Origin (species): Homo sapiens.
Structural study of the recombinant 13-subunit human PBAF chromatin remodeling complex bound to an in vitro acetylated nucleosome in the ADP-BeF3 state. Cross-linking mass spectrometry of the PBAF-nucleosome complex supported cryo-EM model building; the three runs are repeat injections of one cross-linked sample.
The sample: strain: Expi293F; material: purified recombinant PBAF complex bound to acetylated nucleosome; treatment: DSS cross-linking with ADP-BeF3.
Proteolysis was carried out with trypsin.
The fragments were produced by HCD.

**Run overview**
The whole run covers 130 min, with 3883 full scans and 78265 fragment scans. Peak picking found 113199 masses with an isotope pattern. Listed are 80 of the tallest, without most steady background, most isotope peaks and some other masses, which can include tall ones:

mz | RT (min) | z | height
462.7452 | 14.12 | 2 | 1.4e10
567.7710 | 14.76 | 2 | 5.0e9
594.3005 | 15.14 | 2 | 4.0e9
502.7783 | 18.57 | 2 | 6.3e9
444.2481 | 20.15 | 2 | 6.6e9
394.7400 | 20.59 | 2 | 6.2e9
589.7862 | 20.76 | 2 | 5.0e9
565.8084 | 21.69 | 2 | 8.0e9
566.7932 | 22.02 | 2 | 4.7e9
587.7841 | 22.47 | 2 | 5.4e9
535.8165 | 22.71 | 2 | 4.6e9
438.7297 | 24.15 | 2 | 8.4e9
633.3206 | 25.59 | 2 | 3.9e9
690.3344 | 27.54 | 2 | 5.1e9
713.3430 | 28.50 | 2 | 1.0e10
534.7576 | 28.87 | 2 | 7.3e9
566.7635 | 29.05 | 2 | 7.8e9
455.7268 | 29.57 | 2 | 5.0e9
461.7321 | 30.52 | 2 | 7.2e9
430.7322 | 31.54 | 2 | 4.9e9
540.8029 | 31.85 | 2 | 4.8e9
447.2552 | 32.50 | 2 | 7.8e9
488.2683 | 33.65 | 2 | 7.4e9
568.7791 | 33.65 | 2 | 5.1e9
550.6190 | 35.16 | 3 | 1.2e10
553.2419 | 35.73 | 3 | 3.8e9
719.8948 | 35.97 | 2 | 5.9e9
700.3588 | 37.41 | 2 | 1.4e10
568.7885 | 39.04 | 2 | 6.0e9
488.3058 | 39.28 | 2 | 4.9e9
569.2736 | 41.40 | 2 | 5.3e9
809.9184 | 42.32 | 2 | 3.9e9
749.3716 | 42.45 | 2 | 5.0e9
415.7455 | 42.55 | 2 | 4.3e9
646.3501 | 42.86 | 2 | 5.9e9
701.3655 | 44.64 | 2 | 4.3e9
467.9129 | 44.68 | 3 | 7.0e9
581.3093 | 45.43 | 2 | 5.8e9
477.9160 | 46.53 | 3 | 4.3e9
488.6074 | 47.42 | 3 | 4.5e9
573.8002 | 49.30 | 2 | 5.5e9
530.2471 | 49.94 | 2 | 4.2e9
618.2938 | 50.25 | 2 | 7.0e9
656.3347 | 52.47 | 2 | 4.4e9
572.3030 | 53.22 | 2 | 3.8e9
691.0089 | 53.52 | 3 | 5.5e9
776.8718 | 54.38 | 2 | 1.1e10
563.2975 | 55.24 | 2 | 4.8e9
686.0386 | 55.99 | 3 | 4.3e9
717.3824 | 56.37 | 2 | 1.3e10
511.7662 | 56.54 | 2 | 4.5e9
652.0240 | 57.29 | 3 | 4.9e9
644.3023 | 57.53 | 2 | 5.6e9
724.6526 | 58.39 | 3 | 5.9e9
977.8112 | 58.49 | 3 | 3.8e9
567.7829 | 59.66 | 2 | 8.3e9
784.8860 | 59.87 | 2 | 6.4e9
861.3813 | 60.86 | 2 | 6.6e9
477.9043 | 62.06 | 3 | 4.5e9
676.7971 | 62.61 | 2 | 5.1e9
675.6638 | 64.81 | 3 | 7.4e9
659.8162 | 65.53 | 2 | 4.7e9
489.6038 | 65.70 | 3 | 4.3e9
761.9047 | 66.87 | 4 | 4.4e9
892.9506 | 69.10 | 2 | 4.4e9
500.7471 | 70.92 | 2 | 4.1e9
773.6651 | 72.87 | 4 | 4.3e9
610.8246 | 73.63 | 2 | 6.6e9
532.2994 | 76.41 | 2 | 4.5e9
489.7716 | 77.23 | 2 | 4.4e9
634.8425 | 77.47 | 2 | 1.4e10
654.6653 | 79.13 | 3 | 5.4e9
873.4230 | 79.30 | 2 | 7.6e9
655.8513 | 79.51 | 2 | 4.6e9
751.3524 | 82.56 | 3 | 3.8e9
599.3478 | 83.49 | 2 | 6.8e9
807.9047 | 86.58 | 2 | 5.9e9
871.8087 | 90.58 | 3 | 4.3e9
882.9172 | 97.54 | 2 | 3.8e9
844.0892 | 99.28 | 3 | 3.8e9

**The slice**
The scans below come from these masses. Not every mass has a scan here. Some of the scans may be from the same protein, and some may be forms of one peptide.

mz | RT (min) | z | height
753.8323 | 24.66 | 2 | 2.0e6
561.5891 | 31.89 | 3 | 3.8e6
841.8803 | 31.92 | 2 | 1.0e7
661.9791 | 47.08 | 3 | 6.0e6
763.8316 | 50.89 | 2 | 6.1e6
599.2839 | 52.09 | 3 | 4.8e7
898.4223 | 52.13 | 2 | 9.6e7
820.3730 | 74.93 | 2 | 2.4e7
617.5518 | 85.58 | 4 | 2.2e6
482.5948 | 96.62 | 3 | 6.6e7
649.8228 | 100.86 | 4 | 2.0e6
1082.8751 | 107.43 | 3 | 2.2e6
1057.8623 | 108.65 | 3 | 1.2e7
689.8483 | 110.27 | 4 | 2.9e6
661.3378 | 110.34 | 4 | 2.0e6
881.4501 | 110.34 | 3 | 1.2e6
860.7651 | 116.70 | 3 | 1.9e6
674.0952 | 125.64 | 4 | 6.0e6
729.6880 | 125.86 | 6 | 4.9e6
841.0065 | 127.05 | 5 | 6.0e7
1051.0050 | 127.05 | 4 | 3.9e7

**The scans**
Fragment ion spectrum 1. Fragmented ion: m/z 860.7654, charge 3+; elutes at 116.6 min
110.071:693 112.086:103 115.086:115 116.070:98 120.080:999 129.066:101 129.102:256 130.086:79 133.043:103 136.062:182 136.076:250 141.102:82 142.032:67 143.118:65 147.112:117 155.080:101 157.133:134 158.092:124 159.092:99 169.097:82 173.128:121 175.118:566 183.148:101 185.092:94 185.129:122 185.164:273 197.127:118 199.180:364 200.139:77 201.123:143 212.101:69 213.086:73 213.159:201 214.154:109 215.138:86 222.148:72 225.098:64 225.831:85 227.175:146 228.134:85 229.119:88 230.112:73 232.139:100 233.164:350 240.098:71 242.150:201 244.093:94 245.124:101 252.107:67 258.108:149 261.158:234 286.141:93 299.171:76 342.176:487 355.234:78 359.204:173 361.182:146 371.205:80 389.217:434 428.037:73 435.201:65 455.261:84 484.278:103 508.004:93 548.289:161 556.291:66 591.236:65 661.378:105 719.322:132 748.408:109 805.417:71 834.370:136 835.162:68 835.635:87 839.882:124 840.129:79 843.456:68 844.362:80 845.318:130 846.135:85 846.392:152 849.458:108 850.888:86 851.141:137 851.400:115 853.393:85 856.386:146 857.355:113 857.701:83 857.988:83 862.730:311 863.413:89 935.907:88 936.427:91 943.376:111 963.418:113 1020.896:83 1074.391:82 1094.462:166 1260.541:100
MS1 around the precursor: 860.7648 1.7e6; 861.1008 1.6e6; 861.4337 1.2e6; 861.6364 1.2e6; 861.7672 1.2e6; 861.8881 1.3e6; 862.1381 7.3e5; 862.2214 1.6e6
Peaks accounted for:
175.118	y1
232.139	y2
361.182	y3
591.236	y5
943.376	y8
1260.541	y11
227.175	b2
355.234	b3
484.278	b4
158.092	y1-NH3
199.180	a2
110.071	Imm-H
112.086	Imm-R-NH3
120.080	Imm-F
Possible identities: {"LIQELIHNLFVSVMSHQDDEGR": "50%"}

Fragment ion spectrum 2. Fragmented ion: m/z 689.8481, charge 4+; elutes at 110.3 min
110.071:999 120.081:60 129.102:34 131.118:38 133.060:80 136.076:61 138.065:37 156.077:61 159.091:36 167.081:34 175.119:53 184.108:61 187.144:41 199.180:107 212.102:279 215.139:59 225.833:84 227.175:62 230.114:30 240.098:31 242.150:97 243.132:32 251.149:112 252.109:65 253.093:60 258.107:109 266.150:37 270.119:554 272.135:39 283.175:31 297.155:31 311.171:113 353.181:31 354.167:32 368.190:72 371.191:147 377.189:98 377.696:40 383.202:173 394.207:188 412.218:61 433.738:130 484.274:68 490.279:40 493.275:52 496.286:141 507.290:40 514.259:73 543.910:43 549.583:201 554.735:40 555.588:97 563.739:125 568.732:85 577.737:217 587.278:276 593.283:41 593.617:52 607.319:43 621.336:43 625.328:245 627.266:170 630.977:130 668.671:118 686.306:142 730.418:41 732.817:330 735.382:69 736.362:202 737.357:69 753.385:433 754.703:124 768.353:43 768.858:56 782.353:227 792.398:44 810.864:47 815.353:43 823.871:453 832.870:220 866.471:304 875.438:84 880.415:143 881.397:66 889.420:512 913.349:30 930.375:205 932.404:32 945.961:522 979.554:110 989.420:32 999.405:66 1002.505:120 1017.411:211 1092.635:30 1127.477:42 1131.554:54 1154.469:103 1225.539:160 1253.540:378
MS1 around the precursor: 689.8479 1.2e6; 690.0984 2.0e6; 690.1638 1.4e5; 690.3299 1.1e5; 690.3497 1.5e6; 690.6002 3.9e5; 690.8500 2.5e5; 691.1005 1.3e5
Peaks accounted for:
133.060	y1
270.119	y2
383.202	y3
496.286	y4
625.328	y5
753.385	y6
866.471	y7
433.738	y7^2
979.554	y8
490.279	y8^2
1092.635	y9
272.135	b2
514.259	b4
686.306	b6
815.353	b7
930.375	b8
1017.411	b9
1154.469	b10
577.737	b10^2
1253.540	b11
627.266	b11^2
732.817	b13^2
782.353	b14^2
832.870	b15^2
555.588	b15^3
889.420	b16^2
593.283	b16^3
945.961	b17^2
630.977	b17^3
1002.505	b18^2
668.671	b18^3
875.438	b23^3
252.109	y2-H2O
253.093	y2-NH3
607.319	y5-H2O
735.382	y6-H2O
736.362	y6-NH3
368.190	b3-NH3
184.108	b3-H2O^2
913.349	b8-NH3
999.405	b9-H2O
568.732	b10-H2O^2
823.871	b15-H2O^2
880.415	b16-H2O^2
989.420	a9
1225.539	a11
187.144	TL-CO internal
199.180	LL-CO internal
212.102	PN internal
215.139	TL internal
227.175	LL internal
230.114	QE-CO internal
240.098	QE-H2O internal
242.150	IQ internal
243.132	LE internal
251.149	IH internal
258.107	QE internal
311.171	VPN internal
353.181	IQE-H2O internal
371.191	IQE internal
412.218	PNVT internal
484.274	LIQE internal
493.275	ELIH internal
110.071	Imm-H
593.617	b16^3 iso1
Possible identities: {"RDLEGDEDSHVPNVTLLIQELIHN": "99%"}

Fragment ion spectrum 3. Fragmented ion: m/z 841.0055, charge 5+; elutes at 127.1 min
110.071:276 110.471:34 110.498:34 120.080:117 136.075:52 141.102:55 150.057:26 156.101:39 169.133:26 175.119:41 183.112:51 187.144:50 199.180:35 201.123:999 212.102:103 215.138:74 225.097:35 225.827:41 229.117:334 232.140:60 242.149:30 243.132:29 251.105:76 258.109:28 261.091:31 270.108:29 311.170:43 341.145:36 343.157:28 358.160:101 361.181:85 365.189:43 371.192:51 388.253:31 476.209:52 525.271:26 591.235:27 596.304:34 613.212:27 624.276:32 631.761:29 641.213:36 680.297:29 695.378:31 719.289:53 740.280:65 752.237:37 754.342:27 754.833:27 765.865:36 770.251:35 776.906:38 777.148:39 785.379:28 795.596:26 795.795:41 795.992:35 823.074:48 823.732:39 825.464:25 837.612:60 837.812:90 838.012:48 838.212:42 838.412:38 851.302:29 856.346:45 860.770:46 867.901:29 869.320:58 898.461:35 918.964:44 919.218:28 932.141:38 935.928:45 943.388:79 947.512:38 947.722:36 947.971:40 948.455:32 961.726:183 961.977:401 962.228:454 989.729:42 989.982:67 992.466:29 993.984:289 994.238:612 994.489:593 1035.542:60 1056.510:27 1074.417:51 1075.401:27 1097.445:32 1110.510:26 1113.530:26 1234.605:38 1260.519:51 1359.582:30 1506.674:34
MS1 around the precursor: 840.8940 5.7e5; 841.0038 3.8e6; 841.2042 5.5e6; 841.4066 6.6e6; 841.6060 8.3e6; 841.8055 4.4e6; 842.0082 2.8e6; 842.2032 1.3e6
Peaks accounted for:
175.119	y1
232.140	y2
361.181	y3
476.209	y4
591.235	y5
719.289	y6
856.346	y7
943.388	y8
1074.417	y9
1260.519	y11
1359.582	y12
680.297	y12^2
1506.674	y13
935.928	y16^2
992.466	y17^2
1113.530	y19^2
785.379	y20^3
823.074	y21^3
860.770	y22^3
898.461	y23^3
932.141	y24^3
1035.542	y27^3
229.117	b2
358.160	b3
1097.445	b10
754.833	b14^2
867.901	b16^2
1234.605	b22^2
201.123	a2
837.612	precursor-NH3^5
311.170	VPN internal
365.189	IHN internal
371.192	IQE internal
110.071	Imm-H
120.080	Imm-F
837.812	precursor-NH3^5 iso1
838.012	precursor-NH3^5 iso2
838.212	precursor-NH3^5 iso3
Possible identities: {"DLEGDEDSHVPNVTLLIQELIHNLFVSVMSHQDDEGR": "99%"}

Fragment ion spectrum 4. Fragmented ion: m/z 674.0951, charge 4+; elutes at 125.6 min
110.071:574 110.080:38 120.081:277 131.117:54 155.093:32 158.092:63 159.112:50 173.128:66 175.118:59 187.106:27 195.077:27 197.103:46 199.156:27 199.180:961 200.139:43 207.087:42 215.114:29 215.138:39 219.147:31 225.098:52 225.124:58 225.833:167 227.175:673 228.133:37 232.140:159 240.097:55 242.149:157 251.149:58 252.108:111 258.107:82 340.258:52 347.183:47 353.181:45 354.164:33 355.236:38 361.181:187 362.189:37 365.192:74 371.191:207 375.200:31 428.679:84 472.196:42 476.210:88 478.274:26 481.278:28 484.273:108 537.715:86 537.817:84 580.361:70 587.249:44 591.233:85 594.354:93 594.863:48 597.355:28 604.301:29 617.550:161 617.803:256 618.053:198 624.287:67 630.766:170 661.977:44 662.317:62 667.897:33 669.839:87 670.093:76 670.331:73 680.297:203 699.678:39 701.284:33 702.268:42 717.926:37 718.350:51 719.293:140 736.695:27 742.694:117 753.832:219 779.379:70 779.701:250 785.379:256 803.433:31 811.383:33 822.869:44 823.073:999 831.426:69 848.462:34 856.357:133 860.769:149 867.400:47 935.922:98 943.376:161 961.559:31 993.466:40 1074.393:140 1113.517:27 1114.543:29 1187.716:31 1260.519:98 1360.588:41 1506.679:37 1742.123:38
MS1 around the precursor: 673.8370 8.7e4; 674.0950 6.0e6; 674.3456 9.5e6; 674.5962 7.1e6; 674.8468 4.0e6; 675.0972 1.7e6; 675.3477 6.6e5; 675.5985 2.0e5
Against scan 3, the neutral mass is about 1507.64 Da lighter. The peaks in common include scan 3's y11, y12^2, y13, y16^2, y19^2, y20^3, y21^3 and y22^3.
Peaks accounted for:
175.118	y1
232.140	y2
361.181	y3
476.210	y4
591.233	y5
719.293	y6
856.357	y7
428.679	y7^2
943.376	y8
472.196	y8^2
537.715	y9^2
587.249	y10^2
1260.519	y11
630.766	y11^2
680.297	y12^2
1506.679	y13
753.832	y13^2
867.400	y15^2
935.922	y16^2
624.287	y16^3
661.977	y17^3
699.678	y18^3
1113.517	y19^2
742.694	y19^3
785.379	y20^3
823.073	y21^3
617.550	y21^4
860.769	y22^3
227.175	b2
340.258	b3
597.355	b5
537.817	b9^2
1187.716	b10
594.354	b10^2
667.897	b11^2
158.092	y1-NH3
215.114	y2-NH3
701.284	y6-H2O
702.268	y6-NH3
199.180	a2
669.839	precursor-NH3^4
159.112	VS-CO internal
187.106	VS internal
197.103	SH-CO internal
200.139	NL-CO internal
207.087	SH-H2O internal
225.098	SH internal
228.133	NL internal
240.097	QE-H2O internal
242.149	IQ internal
251.149	IH internal
252.108	HN internal
258.107	QE internal
353.181	IQE-H2O internal
355.236	LIQ internal
365.192	IHN internal
371.191	IQE internal
375.200	NLF internal
478.274	LIHN internal
484.273	LIQE internal
110.071	Imm-H
120.081	Imm-F
617.803	y21^4 iso1
618.053	y21^4 iso2
662.317	y17^3 iso1
670.093	precursor-NH3^4 iso1
Possible identities: {"LLIQELIHNLFVSVMSHQDDEGR": "99%"}

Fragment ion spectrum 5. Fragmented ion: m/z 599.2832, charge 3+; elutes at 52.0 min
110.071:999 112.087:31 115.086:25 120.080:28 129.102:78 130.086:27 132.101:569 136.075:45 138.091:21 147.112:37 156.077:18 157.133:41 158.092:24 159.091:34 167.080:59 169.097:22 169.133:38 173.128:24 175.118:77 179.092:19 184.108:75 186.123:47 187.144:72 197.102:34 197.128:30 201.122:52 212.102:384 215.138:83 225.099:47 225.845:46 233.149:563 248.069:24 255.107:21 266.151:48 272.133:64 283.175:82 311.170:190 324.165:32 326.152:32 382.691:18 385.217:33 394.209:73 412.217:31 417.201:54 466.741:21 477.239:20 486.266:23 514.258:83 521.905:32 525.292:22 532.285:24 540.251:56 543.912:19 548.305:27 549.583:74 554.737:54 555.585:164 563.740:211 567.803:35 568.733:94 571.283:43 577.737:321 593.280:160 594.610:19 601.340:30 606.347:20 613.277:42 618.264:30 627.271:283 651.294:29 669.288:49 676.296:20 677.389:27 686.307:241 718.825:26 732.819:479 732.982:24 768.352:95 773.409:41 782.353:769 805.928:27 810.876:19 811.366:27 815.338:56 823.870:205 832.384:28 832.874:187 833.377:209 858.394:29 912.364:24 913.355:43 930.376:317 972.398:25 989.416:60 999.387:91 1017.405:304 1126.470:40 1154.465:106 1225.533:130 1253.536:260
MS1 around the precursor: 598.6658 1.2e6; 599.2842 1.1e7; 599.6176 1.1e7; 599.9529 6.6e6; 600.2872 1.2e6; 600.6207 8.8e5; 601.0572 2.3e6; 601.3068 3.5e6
Compared with scan 2, this peptide measures about 960.54 Da lighter. Shared peaks include scan 2's b9, b10, b10^2, b11, b11^2, b13^2, b14^2 and b15^2. Moved by the same mass: that scan's y9 to 132.101 (y1 here).
Peaks accounted for:
132.101	y1
233.149	y2
272.133	b2
385.217	b3
514.258	b4
571.283	b5
686.307	b6
930.376	b8
1017.405	b9
1154.465	b10
577.737	b10^2
1253.536	b11
627.271	b11^2
732.819	b13^2
782.353	b14^2
832.874	b15^2
215.138	y2-H2O
811.366	y15-H2O^2
255.107	b2-NH3
184.108	b3-H2O^2
669.288	b6-NH3
912.364	b8-H2O
913.355	b8-NH3
568.733	b10-H2O^2
618.264	b11-H2O^2
823.870	b15-H2O^2
486.266	a4
989.416	a9
1126.470	a10
1225.533	a11
593.280	precursor-H2O^3
169.133	VP-CO internal
173.128	VT-CO internal
197.102	SH-CO internal
197.128	VP internal
201.122	VT internal
212.102	PN internal
225.099	SH internal
311.170	VPN internal
324.165	SHV internal
412.217	PNVT internal
110.071	Imm-H
112.087	Imm-R-NH3
833.377	b15^2 iso1
Possible identities: {"RDLEGDEDSHVPNVTL": "99%"}

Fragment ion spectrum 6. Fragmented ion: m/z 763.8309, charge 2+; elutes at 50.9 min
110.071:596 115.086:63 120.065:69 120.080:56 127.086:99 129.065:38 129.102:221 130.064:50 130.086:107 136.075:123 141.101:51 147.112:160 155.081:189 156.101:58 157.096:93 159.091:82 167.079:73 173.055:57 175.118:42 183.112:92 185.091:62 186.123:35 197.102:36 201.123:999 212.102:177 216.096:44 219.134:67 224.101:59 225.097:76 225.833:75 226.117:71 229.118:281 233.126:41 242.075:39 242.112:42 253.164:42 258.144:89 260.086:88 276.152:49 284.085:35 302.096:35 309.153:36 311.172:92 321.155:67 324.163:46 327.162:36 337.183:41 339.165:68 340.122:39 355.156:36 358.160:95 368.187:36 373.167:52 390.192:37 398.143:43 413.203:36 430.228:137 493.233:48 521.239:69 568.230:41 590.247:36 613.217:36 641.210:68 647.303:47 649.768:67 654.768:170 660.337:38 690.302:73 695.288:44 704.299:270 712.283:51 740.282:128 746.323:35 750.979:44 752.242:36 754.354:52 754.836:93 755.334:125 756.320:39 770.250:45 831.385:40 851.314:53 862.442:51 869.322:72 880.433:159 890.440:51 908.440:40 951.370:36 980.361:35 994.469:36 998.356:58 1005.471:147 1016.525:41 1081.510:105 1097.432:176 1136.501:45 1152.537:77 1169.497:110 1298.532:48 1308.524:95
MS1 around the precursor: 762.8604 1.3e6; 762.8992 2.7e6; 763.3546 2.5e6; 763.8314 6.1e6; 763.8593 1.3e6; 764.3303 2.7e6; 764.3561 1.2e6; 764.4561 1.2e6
Compared with scan 3, the neutral mass is about 2674.34 Da lighter. Recurring here: scan 3's b2, b3 and b10.
Peaks accounted for:
120.065	y1
219.134	y2
430.228	y4
1169.497	y11
1298.532	y12
649.768	y12^2
229.118	b2
358.160	b3
998.356	b9
1097.432	b10
1308.524	b12
654.768	b12^2
704.299	b13^2
413.203	y4-NH3
368.187	y7-H2O^2
980.361	b9-H2O
695.288	b13-H2O^2
201.123	a2
754.836	precursor-H2O^2
173.055	GD internal
197.102	SH-CO internal
212.102	PN internal
225.097	SH internal
284.085	EGD-H2O internal
302.096	EGD internal
311.172	VPN internal
324.163	SHV internal
340.122	DSH internal
110.071	Imm-H
755.334	precursor-H2O^2 iso1
Possible identities: {"DLEGDEDSHVPNVT": "55%"}

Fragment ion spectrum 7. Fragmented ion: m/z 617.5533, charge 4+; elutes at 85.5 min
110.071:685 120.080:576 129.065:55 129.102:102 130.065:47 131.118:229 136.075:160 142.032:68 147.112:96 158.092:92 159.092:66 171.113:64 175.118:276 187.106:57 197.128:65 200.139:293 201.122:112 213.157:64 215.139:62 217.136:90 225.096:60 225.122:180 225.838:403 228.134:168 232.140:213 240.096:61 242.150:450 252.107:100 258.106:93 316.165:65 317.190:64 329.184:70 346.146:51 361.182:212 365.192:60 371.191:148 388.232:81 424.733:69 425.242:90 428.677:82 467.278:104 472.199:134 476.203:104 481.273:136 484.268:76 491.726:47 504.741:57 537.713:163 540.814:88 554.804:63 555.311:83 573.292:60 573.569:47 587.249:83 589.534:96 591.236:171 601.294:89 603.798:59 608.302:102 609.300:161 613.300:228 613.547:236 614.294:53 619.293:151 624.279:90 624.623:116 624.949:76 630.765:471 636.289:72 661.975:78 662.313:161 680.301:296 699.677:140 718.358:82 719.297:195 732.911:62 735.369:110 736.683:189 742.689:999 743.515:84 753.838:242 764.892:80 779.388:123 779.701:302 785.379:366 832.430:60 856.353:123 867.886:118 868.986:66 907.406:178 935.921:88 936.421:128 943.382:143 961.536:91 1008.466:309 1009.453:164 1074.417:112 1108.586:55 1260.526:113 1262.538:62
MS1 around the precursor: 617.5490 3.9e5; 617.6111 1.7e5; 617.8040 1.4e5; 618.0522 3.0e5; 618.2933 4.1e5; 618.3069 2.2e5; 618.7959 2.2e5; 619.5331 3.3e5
Compared with scan 4, the neutral mass is about 226.17 Da lighter. The peaks in common include that scan's y12^2, y13^2, y16^2, y16^3, y17^3, y18^3, y19^3 and y20^3. Moved by the same mass, divided by the ion's charge: scan 4's b5 to 371.191 (b3 here), b9^2 to 424.733 (b7^2 here), b10 to 961.536 (b8 here), b10^2 to 481.273 (b8^2 here), b11^2 to 554.804 (b9^2 here).
Peaks accounted for:
175.118	y1
232.140	y2
361.182	y3
476.203	y4
591.236	y5
719.297	y6
856.353	y7
428.677	y7^2
943.382	y8
472.199	y8^2
1074.417	y9
537.713	y9^2
587.249	y10^2
1260.526	y11
630.765	y11^2
680.301	y12^2
753.838	y13^2
935.921	y16^2
624.279	y16^3
661.975	y17^3
699.677	y18^3
742.689	y19^3
785.379	y20^3
242.150	b2
371.191	b3
484.268	b4
424.733	b7^2
961.536	b8
481.273	b8^2
554.804	b9^2
158.092	y1-NH3
225.122	b2-NH3
613.300	precursor-NH3^4
187.106	VS internal
200.139	NL-CO internal
225.096	SH internal
228.134	NL internal
240.096	QE-H2O internal
252.107	HN internal
258.106	QE internal
365.192	IHN internal
110.071	Imm-H
120.080	Imm-F
555.311	b9^2 iso1
613.547	precursor-NH3^4 iso1
662.313	y17^3 iso1
936.421	y16^2 iso1
Possible identities: {"IQELIHNLFVSVMSHQDDEGR": "99%"}

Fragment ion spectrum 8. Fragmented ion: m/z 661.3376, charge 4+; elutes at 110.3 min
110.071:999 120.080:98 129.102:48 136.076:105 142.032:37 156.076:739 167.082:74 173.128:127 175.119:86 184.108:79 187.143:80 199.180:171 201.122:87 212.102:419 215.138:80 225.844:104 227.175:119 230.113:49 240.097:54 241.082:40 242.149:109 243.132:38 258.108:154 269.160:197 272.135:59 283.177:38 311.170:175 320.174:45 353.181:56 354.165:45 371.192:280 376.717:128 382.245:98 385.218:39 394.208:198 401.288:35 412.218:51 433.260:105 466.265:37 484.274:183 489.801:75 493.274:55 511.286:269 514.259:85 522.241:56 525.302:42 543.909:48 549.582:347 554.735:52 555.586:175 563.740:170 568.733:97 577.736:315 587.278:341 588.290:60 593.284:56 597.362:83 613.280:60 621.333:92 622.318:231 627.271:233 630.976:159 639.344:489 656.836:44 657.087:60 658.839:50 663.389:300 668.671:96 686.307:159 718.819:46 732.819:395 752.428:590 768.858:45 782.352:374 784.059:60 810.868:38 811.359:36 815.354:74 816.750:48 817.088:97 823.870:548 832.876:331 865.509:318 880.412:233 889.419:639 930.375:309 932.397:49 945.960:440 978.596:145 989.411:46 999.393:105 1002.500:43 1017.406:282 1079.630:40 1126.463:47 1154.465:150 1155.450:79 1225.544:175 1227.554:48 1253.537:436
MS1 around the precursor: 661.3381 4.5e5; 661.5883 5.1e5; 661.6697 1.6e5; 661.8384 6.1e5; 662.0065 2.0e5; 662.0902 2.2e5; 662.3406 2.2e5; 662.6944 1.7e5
Against scan 2, this peptide measures about 114.04 Da lighter. The peaks in common include that scan's b15^2, b15^3, b16^2, b16^3, b17^2, b17^3, b18^2 and b18^3. Shifted by that mass: scan 2's y2 to 156.076 (y1 here), y3 to 269.160 (y2 here), y4 to 382.245 (y3 here), y5 to 511.286 (y4 here), y6 to 639.344 (y5 here).
Peaks accounted for:
156.076	y1
269.160	y2
382.245	y3
511.286	y4
639.344	y5
320.174	y5^2
752.428	y6
376.717	y6^2
865.509	y7
433.260	y7^2
978.596	y8
489.801	y8^2
272.135	b2
385.218	b3
514.259	b4
686.307	b6
815.354	b7
930.375	b8
1017.406	b9
1154.465	b10
577.736	b10^2
1253.537	b11
627.271	b11^2
732.819	b13^2
782.352	b14^2
832.876	b15^2
555.586	b15^3
889.419	b16^2
593.284	b16^3
945.960	b17^2
630.976	b17^3
1002.500	b18^2
668.671	b18^3
493.274	y4-H2O
621.333	y5-H2O
622.318	y5-NH3
311.170	y5-H2O^2
184.108	b3-H2O^2
999.393	b9-H2O
568.733	b10-H2O^2
823.870	b15-H2O^2
880.412	b16-H2O^2
989.411	a9
1225.544	a11
656.836	precursor-H2O^4
657.087	precursor-NH3^4
173.128	VT-CO internal
187.143	TL-CO internal
199.180	LL-CO internal
201.122	VT internal
212.102	PN internal
215.138	TL internal
227.175	LL internal
230.113	QE-CO internal
240.097	QE-H2O internal
242.149	IQ internal
243.132	LE internal
258.108	QE internal
353.181	IQE-H2O internal
371.192	IQE internal
412.218	PNVT internal
484.274	LIQE internal
525.302	PNVTL internal
110.071	Imm-H
Possible identities: {"RDLEGDEDSHVPNVTLLIQELIH": "99%"}

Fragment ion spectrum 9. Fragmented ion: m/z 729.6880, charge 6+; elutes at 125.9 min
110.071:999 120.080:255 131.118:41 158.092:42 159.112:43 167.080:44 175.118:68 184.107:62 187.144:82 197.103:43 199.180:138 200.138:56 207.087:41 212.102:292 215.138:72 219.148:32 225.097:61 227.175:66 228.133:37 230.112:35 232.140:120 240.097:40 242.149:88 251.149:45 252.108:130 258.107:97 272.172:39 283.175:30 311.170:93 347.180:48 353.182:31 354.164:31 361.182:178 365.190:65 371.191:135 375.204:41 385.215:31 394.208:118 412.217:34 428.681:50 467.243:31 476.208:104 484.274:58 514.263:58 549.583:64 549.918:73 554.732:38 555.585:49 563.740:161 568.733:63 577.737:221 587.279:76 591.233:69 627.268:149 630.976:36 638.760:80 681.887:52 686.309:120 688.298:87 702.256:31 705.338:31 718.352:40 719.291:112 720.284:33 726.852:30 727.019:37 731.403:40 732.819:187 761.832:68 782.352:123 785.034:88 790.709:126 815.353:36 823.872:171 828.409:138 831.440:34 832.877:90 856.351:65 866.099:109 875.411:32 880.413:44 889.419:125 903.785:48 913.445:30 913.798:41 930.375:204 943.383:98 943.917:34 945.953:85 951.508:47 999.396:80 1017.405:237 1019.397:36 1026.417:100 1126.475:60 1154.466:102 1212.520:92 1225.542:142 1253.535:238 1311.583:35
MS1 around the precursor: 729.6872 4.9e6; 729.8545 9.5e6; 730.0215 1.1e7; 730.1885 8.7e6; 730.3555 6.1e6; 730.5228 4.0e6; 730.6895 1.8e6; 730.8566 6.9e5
Against scan 3, the neutral mass is about 172.09 Da heavier. Recurring here: scan 3's y1, y2, y3, y4, y5, y6, y7 and y8.
Peaks accounted for:
175.118	y1
232.140	y2
361.182	y3
476.208	y4
591.233	y5
719.291	y6
856.351	y7
428.681	y7^2
943.383	y8
638.760	y11^2
688.298	y12^2
761.832	y13^2
943.917	y16^2
790.709	y20^3
828.409	y21^3
866.099	y22^3
903.785	y23^3
385.215	b3
514.263	b4
686.309	b6
815.353	b7
930.375	b8
1017.405	b9
1154.466	b10
577.737	b10^2
1253.535	b11
627.268	b11^2
732.819	b13^2
782.352	b14^2
832.877	b15^2
555.585	b15^3
889.419	b16^2
945.953	b17^2
630.976	b17^3
913.445	b24^3
158.092	y1-NH3
702.256	y6-NH3
1026.417	y9-CH4SO
1212.520	y11-CH4SO
1311.583	y12-CH4SO
184.107	b3-H2O^2
999.396	b9-H2O
568.733	b10-H2O^2
823.872	b15-H2O^2
880.413	b16-H2O^2
1126.475	a10
1225.542	a11
726.852	precursor-NH3^6
187.144	TL-CO internal
197.103	SH-CO internal
199.180	LL-CO internal
200.138	NL-CO internal
207.087	SH-H2O internal
212.102	PN internal
215.138	TL internal
225.097	SH internal
227.175	LL internal
228.133	NL internal
230.112	QE-CO internal
240.097	QE-H2O internal
242.149	IQ internal
251.149	IH internal
252.108	HN internal
258.107	QE internal
311.170	VPN internal
353.182	IQE-H2O internal
365.190	IHN internal
371.191	IQE internal
375.204	NLF internal
412.217	PNVT internal
484.274	LIQE internal
110.071	Imm-H
120.080	Imm-F
727.019	precursor-NH3^6 iso1
Possible identities: {"RDLEGDEDSHVPNVTLLIQELIHNLFVSVM[Oxidation]SHQDDEGR": "99%"}

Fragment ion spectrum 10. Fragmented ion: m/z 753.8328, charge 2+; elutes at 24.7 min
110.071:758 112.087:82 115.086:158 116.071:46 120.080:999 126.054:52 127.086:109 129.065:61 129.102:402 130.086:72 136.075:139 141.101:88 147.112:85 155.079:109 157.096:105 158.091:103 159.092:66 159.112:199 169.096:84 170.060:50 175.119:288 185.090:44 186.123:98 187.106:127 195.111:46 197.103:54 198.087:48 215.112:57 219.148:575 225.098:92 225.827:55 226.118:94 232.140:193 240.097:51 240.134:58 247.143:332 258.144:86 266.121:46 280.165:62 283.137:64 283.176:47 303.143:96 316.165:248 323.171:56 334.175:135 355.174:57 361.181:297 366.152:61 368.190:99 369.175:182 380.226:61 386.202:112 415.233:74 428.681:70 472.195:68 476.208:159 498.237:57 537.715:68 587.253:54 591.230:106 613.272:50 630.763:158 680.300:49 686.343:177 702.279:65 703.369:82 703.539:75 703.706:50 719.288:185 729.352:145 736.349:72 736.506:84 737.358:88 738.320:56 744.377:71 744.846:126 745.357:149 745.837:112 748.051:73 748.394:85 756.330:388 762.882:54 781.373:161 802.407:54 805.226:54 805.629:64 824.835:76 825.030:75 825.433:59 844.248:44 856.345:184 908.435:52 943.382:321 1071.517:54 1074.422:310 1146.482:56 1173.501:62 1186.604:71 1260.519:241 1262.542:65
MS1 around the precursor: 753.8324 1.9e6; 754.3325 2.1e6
Relative to scan 7, the neutral mass is about 960.53 Da lighter. The peaks in common include scan 7's y8, y8^2, y9, y9^2, y10^2, y11, y11^2 and y12^2.
Peaks accounted for:
175.119	y1
232.140	y2
361.181	y3
476.208	y4
591.230	y5
719.288	y6
856.345	y7
428.681	y7^2
943.382	y8
472.195	y8^2
1074.422	y9
537.715	y9^2
1173.501	y10
587.253	y10^2
1260.519	y11
630.763	y11^2
680.300	y12^2
247.143	b2
334.175	b3
1146.482	b10
158.091	y1-NH3
215.112	y2-NH3
316.165	b3-H2O
415.233	b4-H2O
219.148	a2
159.112	VS-CO internal
169.096	VS-H2O internal
187.106	VS internal
197.103	SH-CO internal
225.098	SH internal
110.071	Imm-H
112.087	Imm-R-NH3
120.080	Imm-F
Possible identities: {"FVSVMSHQDDEGR": "99%"}

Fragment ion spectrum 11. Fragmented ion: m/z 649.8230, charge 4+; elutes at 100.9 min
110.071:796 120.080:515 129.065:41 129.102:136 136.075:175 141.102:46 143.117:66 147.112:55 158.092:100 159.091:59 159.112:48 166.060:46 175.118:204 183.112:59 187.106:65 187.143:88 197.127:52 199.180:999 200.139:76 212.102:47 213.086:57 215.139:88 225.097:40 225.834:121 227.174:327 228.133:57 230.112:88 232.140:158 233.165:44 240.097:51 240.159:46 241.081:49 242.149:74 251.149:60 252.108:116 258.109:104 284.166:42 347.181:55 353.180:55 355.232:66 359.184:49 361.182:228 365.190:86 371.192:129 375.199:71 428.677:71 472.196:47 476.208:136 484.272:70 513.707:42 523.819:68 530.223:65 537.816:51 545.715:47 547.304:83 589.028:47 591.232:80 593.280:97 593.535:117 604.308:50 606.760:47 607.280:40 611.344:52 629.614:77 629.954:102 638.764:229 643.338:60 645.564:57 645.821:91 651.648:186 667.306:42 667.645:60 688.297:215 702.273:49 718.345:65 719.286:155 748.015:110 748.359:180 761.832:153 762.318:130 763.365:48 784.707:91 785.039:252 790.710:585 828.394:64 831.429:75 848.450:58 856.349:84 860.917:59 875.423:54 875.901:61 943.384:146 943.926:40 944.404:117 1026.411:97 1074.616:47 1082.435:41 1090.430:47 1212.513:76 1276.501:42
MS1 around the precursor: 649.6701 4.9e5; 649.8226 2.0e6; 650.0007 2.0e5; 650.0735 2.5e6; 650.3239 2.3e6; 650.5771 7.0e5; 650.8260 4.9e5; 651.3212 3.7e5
Relative to scan 9, the neutral mass is about 1776.82 Da lighter. Recurring here: scan 9's y7^2, y8, y11^2, y12^2, y13^2, y16^2, y20^3 and y21^3.
Peaks accounted for:
175.118	y1
232.140	y2
361.182	y3
476.208	y4
591.232	y5
719.286	y6
856.349	y7
428.677	y7^2
943.384	y8
472.196	y8^2
1090.430	y9
545.715	y9^2
1276.501	y11
638.764	y11^2
688.297	y12^2
761.832	y13^2
943.926	y16^2
629.614	y16^3
667.306	y17^3
748.015	y19^3
790.710	y20^3
593.280	y20^4
828.394	y21^3
227.174	b2
355.232	b3
484.272	b4
1074.616	b9
537.816	b9^2
611.344	b10^2
158.092	y1-NH3
702.273	y6-NH3
1212.513	y11-CH4SO
606.760	y11-CH4SO^2
199.180	a2
645.564	precursor-NH3^4
159.112	VS-CO internal
187.106	VS internal
200.139	NL-CO internal
225.097	SH internal
228.133	NL internal
230.112	QE-CO internal
240.097	QE-H2O internal
242.149	IQ internal
251.149	IH internal
252.108	HN internal
258.109	QE internal
353.180	IQE-H2O internal
365.190	IHN internal
371.192	IQE internal
375.199	NLF internal
110.071	Imm-H
120.080	Imm-F
593.535	y20^4 iso1
629.954	y16^3 iso1
667.645	y17^3 iso1
Possible identities: {"LIQELIHNLFVSVM[Oxidation]SHQDDEGR": "99%"}

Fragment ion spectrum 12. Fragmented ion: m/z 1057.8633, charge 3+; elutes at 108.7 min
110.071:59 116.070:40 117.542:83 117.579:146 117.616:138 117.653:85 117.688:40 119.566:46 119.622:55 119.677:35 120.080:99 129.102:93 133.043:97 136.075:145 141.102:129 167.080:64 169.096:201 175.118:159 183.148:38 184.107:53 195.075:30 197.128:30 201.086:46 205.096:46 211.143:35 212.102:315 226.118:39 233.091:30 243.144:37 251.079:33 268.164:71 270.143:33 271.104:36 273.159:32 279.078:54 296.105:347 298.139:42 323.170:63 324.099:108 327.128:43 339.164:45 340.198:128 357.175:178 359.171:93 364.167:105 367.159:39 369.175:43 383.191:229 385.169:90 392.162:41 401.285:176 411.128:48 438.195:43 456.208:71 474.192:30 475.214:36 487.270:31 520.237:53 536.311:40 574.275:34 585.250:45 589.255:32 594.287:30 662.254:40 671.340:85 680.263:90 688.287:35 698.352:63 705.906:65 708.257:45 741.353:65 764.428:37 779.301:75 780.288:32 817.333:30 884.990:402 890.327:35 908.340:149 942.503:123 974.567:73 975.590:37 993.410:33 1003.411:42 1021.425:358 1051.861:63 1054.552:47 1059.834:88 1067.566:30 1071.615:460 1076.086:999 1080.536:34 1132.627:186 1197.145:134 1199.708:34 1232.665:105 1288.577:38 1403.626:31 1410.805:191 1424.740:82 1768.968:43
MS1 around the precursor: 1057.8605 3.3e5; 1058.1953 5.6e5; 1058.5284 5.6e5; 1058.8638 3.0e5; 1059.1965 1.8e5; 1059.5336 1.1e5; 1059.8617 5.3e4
Peaks accounted for:
175.118	y1
401.285	y3
764.428	y6
974.567	y8
1071.615	y9
536.311	y9^2
1199.708	y10
1410.805	y12
705.906	y12^2
1768.968	y15
884.990	y15^2
942.503	y16^2
1076.086	y19^2
1132.627	y20^2
1197.145	y21^2
1232.665	y22^2
1424.740	y26^2
324.099	b2
411.128	b3
708.257	b6
779.301	b7
908.340	b8
1021.425	b9
1288.577	b12
1403.626	b13
1067.566	y19-NH3^2
890.327	b8-H2O
1003.411	b9-H2O
133.043	a1
296.105	a2
1051.861	precursor-H2O^3
141.102	PA-CO internal
169.096	PA internal
183.148	IP-CO internal
184.107	PN-CO internal
201.086	AE internal
211.143	IP internal
212.102	PN internal
243.144	NK internal
268.164	PAV internal
298.139	D[Dehydrated]SL internal
327.128	DPN internal
340.198	PNK internal
359.171	PNF internal
369.175	D[Dehydrated]SLA internal
383.191	PAVD internal
385.169	SD[Dehydrated]SL internal
594.287	PAVDPN internal
671.340	PPLTFD internal
120.080	Imm-F
136.075	Imm-Y
Possible identities: {"C[Carbamidomethyl]YSD[Dehydrated]SLAEIPAVDPNFPNKPPLTFDIIR": "50%", "C[Carbamidomethyl]YSDS[Dehydrated]LAEIPAVDPNFPNKPPLTFDIIR": "35%"}

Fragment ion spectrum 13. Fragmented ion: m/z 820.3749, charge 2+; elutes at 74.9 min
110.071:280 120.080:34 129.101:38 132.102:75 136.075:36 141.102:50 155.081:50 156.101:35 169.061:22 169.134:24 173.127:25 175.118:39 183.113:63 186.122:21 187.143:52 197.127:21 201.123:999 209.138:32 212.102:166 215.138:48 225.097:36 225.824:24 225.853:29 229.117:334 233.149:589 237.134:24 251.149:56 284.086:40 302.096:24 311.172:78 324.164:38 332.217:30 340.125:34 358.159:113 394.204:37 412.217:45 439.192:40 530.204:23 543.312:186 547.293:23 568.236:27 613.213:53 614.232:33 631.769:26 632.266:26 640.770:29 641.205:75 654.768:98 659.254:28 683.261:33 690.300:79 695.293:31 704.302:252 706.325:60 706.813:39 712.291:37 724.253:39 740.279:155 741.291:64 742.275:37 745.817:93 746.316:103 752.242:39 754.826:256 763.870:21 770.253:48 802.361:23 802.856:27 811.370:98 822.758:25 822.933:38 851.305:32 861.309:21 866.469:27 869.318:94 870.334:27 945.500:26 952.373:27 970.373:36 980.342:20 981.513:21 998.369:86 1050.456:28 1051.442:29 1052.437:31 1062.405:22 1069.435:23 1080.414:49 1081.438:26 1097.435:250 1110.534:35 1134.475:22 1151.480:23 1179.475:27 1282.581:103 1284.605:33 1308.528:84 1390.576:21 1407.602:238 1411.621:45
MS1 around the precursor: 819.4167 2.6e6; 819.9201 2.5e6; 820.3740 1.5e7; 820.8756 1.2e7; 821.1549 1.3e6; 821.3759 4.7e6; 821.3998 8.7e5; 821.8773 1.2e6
Relative to scan 5, the neutral mass is about 156.09 Da lighter. Recurring here: that scan's y1 and y2. Moved by the same mass: scan 5's b3 to 229.117 (b2 here), b4 to 358.159 (b3 here), b6 to 530.204 (b5 here), b9 to 861.309 (b8 here), b10 to 998.369 (b9 here).
Peaks accounted for:
132.102	y1
233.149	y2
332.217	y3
543.312	y5
866.469	y8
1110.534	y10
1282.581	y12
1411.621	y13
229.117	b2
358.159	b3
530.204	b5
659.254	b6
861.309	b8
998.369	b9
1097.435	b10
1308.528	b12
654.768	b12^2
1407.602	b13
704.302	b13^2
754.826	b14^2
215.138	y2-H2O
1390.576	b13-NH3
695.293	b13-H2O^2
745.817	b14-H2O^2
746.316	b14-NH3^2
201.123	a2
970.373	a9
1069.435	a10
811.370	precursor-H2O^2
169.134	VP-CO internal
197.127	VP internal
209.138	HV-CO internal
212.102	PN internal
225.097	SH internal
237.134	HV internal
284.086	EGD-H2O internal
302.096	EGD internal
311.172	VPN internal
324.164	SHV internal
340.125	DSH internal
412.217	PNVT internal
439.192	DSHV internal
110.071	Imm-H
Possible identities: {"DLEGDEDSHVPNVTL": "99%"}

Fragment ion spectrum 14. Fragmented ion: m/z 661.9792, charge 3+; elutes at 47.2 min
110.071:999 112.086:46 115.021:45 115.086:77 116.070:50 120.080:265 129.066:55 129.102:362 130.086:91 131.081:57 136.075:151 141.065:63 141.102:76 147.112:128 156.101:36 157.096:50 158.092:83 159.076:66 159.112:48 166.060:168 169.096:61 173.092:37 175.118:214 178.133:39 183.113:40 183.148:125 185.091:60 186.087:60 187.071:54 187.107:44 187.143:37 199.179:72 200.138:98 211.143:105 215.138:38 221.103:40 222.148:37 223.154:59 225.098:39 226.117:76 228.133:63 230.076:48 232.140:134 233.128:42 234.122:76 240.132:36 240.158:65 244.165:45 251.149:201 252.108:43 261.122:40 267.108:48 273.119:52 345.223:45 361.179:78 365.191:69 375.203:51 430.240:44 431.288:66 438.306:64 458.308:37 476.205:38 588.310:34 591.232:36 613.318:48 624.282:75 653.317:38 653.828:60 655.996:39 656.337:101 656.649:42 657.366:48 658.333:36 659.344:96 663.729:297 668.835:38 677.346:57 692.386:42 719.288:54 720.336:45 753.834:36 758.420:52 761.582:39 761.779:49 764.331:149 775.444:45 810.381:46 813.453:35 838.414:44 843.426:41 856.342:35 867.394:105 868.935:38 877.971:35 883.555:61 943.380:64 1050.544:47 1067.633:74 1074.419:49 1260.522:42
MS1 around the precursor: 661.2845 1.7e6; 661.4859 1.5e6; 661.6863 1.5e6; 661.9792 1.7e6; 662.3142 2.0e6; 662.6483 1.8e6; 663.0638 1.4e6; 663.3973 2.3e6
Against scan 10, the neutral mass is about 477.26 Da heavier. Shared peaks include scan 10's y3, y4, y5, y6, y7, y8, y9 and y11.
Peaks accounted for:
175.118	y1
232.140	y2
361.179	y3
476.205	y4
591.232	y5
719.288	y6
856.342	y7
943.380	y8
1074.419	y9
1260.522	y11
753.834	y13^2
810.381	y14^2
867.394	y15^2
624.282	y16^3
251.149	b2
365.191	b3
158.092	y1-NH3
223.154	a2
375.203	NLF internal
110.071	Imm-H
112.086	Imm-R-NH3
120.080	Imm-F
Possible identities: {"IHNLFVSVMSHQDDEGR": "99%"}

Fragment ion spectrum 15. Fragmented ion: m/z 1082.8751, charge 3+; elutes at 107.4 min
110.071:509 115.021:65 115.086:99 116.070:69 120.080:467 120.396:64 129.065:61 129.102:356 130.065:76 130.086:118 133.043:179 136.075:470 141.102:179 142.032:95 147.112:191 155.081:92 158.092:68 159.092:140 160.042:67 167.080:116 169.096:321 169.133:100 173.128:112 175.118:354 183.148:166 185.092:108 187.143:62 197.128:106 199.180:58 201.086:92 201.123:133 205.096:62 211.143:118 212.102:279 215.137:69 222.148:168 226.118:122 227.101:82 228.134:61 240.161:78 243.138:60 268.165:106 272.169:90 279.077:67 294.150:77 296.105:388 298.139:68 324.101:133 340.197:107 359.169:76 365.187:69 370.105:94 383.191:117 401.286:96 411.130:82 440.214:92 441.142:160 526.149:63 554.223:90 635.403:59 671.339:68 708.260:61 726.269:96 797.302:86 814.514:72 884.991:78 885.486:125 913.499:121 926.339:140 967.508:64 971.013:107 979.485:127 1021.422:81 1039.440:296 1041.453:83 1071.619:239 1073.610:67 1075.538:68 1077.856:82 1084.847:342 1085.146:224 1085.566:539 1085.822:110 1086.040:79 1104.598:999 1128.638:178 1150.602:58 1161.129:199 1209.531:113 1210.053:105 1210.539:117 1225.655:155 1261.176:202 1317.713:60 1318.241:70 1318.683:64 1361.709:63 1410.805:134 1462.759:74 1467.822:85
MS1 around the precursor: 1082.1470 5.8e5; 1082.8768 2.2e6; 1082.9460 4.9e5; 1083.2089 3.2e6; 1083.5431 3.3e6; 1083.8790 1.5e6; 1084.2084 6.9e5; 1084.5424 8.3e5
Peaks accounted for:
175.118	y1
401.286	y3
1071.619	y9
1467.822	y12
913.499	y15^2
971.013	y16^2
1104.598	y19^2
1161.129	y20^2
1225.655	y21^2
1261.176	y22^2
1317.713	y23^2
324.101	b2
411.130	b3
726.269	b6
797.302	b7
926.339	b8
1039.440	b9
158.092	y1-NH3
708.260	b6-H2O
1021.422	b9-H2O
133.043	a1
296.105	a2
268.165	PAV internal
359.169	PNF internal
383.191	PAVD internal
671.339	PPLTFD internal
120.080	Imm-F
136.075	Imm-Y
Possible identities: {"C[Carbamidomethyl]YSDSLAEIPAVDPNFPNK[Carbamidomethyl]PPLTFDIIR": "25%", "C[Carbamidomethyl]YSDSLAEIPAVD[Carbamidomethyl]PNFPNKPPLTFDIIR": "5%", "C[Carbamidomethyl]YSDSLAEIPAVDPNFPNKPPLTFD[Carbamidomethyl]IIR": "5%"}

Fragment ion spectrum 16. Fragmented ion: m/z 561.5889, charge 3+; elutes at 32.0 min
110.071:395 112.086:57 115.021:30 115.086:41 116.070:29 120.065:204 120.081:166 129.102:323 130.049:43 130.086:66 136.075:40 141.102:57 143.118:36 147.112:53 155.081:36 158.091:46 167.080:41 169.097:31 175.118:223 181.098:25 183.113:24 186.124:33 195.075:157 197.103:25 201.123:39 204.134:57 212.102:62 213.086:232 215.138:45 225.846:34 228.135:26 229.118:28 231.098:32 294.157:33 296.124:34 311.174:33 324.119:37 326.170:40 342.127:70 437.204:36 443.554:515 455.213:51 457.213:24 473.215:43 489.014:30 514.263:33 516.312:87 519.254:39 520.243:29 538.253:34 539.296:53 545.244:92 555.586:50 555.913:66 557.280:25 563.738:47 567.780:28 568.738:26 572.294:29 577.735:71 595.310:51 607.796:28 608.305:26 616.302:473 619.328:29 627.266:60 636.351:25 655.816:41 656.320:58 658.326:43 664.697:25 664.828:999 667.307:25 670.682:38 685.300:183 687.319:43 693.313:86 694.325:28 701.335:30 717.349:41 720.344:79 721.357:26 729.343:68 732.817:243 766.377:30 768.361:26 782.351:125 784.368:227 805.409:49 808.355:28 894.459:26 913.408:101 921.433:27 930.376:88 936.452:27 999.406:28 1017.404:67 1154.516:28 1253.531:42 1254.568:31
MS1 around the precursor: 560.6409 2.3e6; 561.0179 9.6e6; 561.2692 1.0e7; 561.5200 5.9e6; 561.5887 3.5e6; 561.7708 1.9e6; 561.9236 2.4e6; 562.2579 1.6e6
Relative to scan 5, the neutral mass is about 113.08 Da lighter. Shared peaks include scan 5's b4, b8, b9, b10^2, b11, b11^2, b13^2 and b14^2. Moved by the same mass: scan 5's y2 to 120.065 (y1 here).
Peaks accounted for:
120.065	y1
514.263	b4
930.376	b8
1017.404	b9
577.735	b10^2
1253.531	b11
627.266	b11^2
732.817	b13^2
782.351	b14^2
201.123	y2-H2O
999.406	b9-H2O
568.738	b10-H2O^2
555.586	precursor-H2O^3
555.913	precursor-NH3^3
110.071	Imm-H
112.086	Imm-R-NH3
Possible identities: {"RDLEGDEDSHVPNVT": "99%"}

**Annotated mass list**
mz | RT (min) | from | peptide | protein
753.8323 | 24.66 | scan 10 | FVSVMSHQDDEGR | PBRM1
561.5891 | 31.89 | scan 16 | RDLEGDEDSHVPNVT | PBRM1
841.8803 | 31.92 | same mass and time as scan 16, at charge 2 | RDLEGDEDSHVPNVT | PBRM1
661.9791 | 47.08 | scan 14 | IHNLFVSVMSHQDDEGR | PBRM1
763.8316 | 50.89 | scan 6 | DLEGDEDSHVPNVT (uncertain) | PBRM1, if the peptide is right
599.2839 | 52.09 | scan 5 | RDLEGDEDSHVPNVTL | PBRM1
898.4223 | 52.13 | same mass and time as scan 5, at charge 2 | RDLEGDEDSHVPNVTL | PBRM1
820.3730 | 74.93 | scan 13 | DLEGDEDSHVPNVTL | PBRM1
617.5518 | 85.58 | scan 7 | IQELIHNLFVSVMSHQDDEGR | PBRM1
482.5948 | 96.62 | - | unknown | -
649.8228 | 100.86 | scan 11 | LIQELIHNLFVSVM[Oxidation]SHQDDEGR | PBRM1
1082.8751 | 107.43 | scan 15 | C[Carbamidomethyl]YSDSLAEIPAVDPNFPNK[Carbamidomethyl]PPLTFDIIR (only a guess) | PBRM1, if the peptide is right
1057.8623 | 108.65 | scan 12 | C[Carbamidomethyl]YSD[Dehydrated]SLAEIPAVDPNFPNKPPLTFDIIR (site uncertain) | PBRM1
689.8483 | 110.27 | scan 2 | RDLEGDEDSHVPNVTLLIQELIHN | PBRM1
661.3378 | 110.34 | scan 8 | RDLEGDEDSHVPNVTLLIQELIH | PBRM1
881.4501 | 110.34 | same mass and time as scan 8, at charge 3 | RDLEGDEDSHVPNVTLLIQELIH | PBRM1
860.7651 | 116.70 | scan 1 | LIQELIHNLFVSVMSHQDDEGR (only a guess) | PBRM1, if the peptide is right
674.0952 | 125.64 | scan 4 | LLIQELIHNLFVSVMSHQDDEGR | PBRM1
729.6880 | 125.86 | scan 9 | RDLEGDEDSHVPNVTLLIQELIHNLFVSVM[Oxidation]SHQDDEGR | PBRM1
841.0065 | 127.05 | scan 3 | DLEGDEDSHVPNVTLLIQELIHNLFVSVMSHQDDEGR | PBRM1
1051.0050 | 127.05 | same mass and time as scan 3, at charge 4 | DLEGDEDSHVPNVTLLIQELIHNLFVSVMSHQDDEGR | PBRM1

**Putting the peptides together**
- Scans 2, 3, 4, 5, 7, 8, 9, 10, 11, 12, 13, 14 and 16: 13 peptides of Protein polybromo-1 (PBRM1, Q86U86). These scans cover residues 761-826 of its 1689 residues. Scans 1, 6 and 15 may belong here too.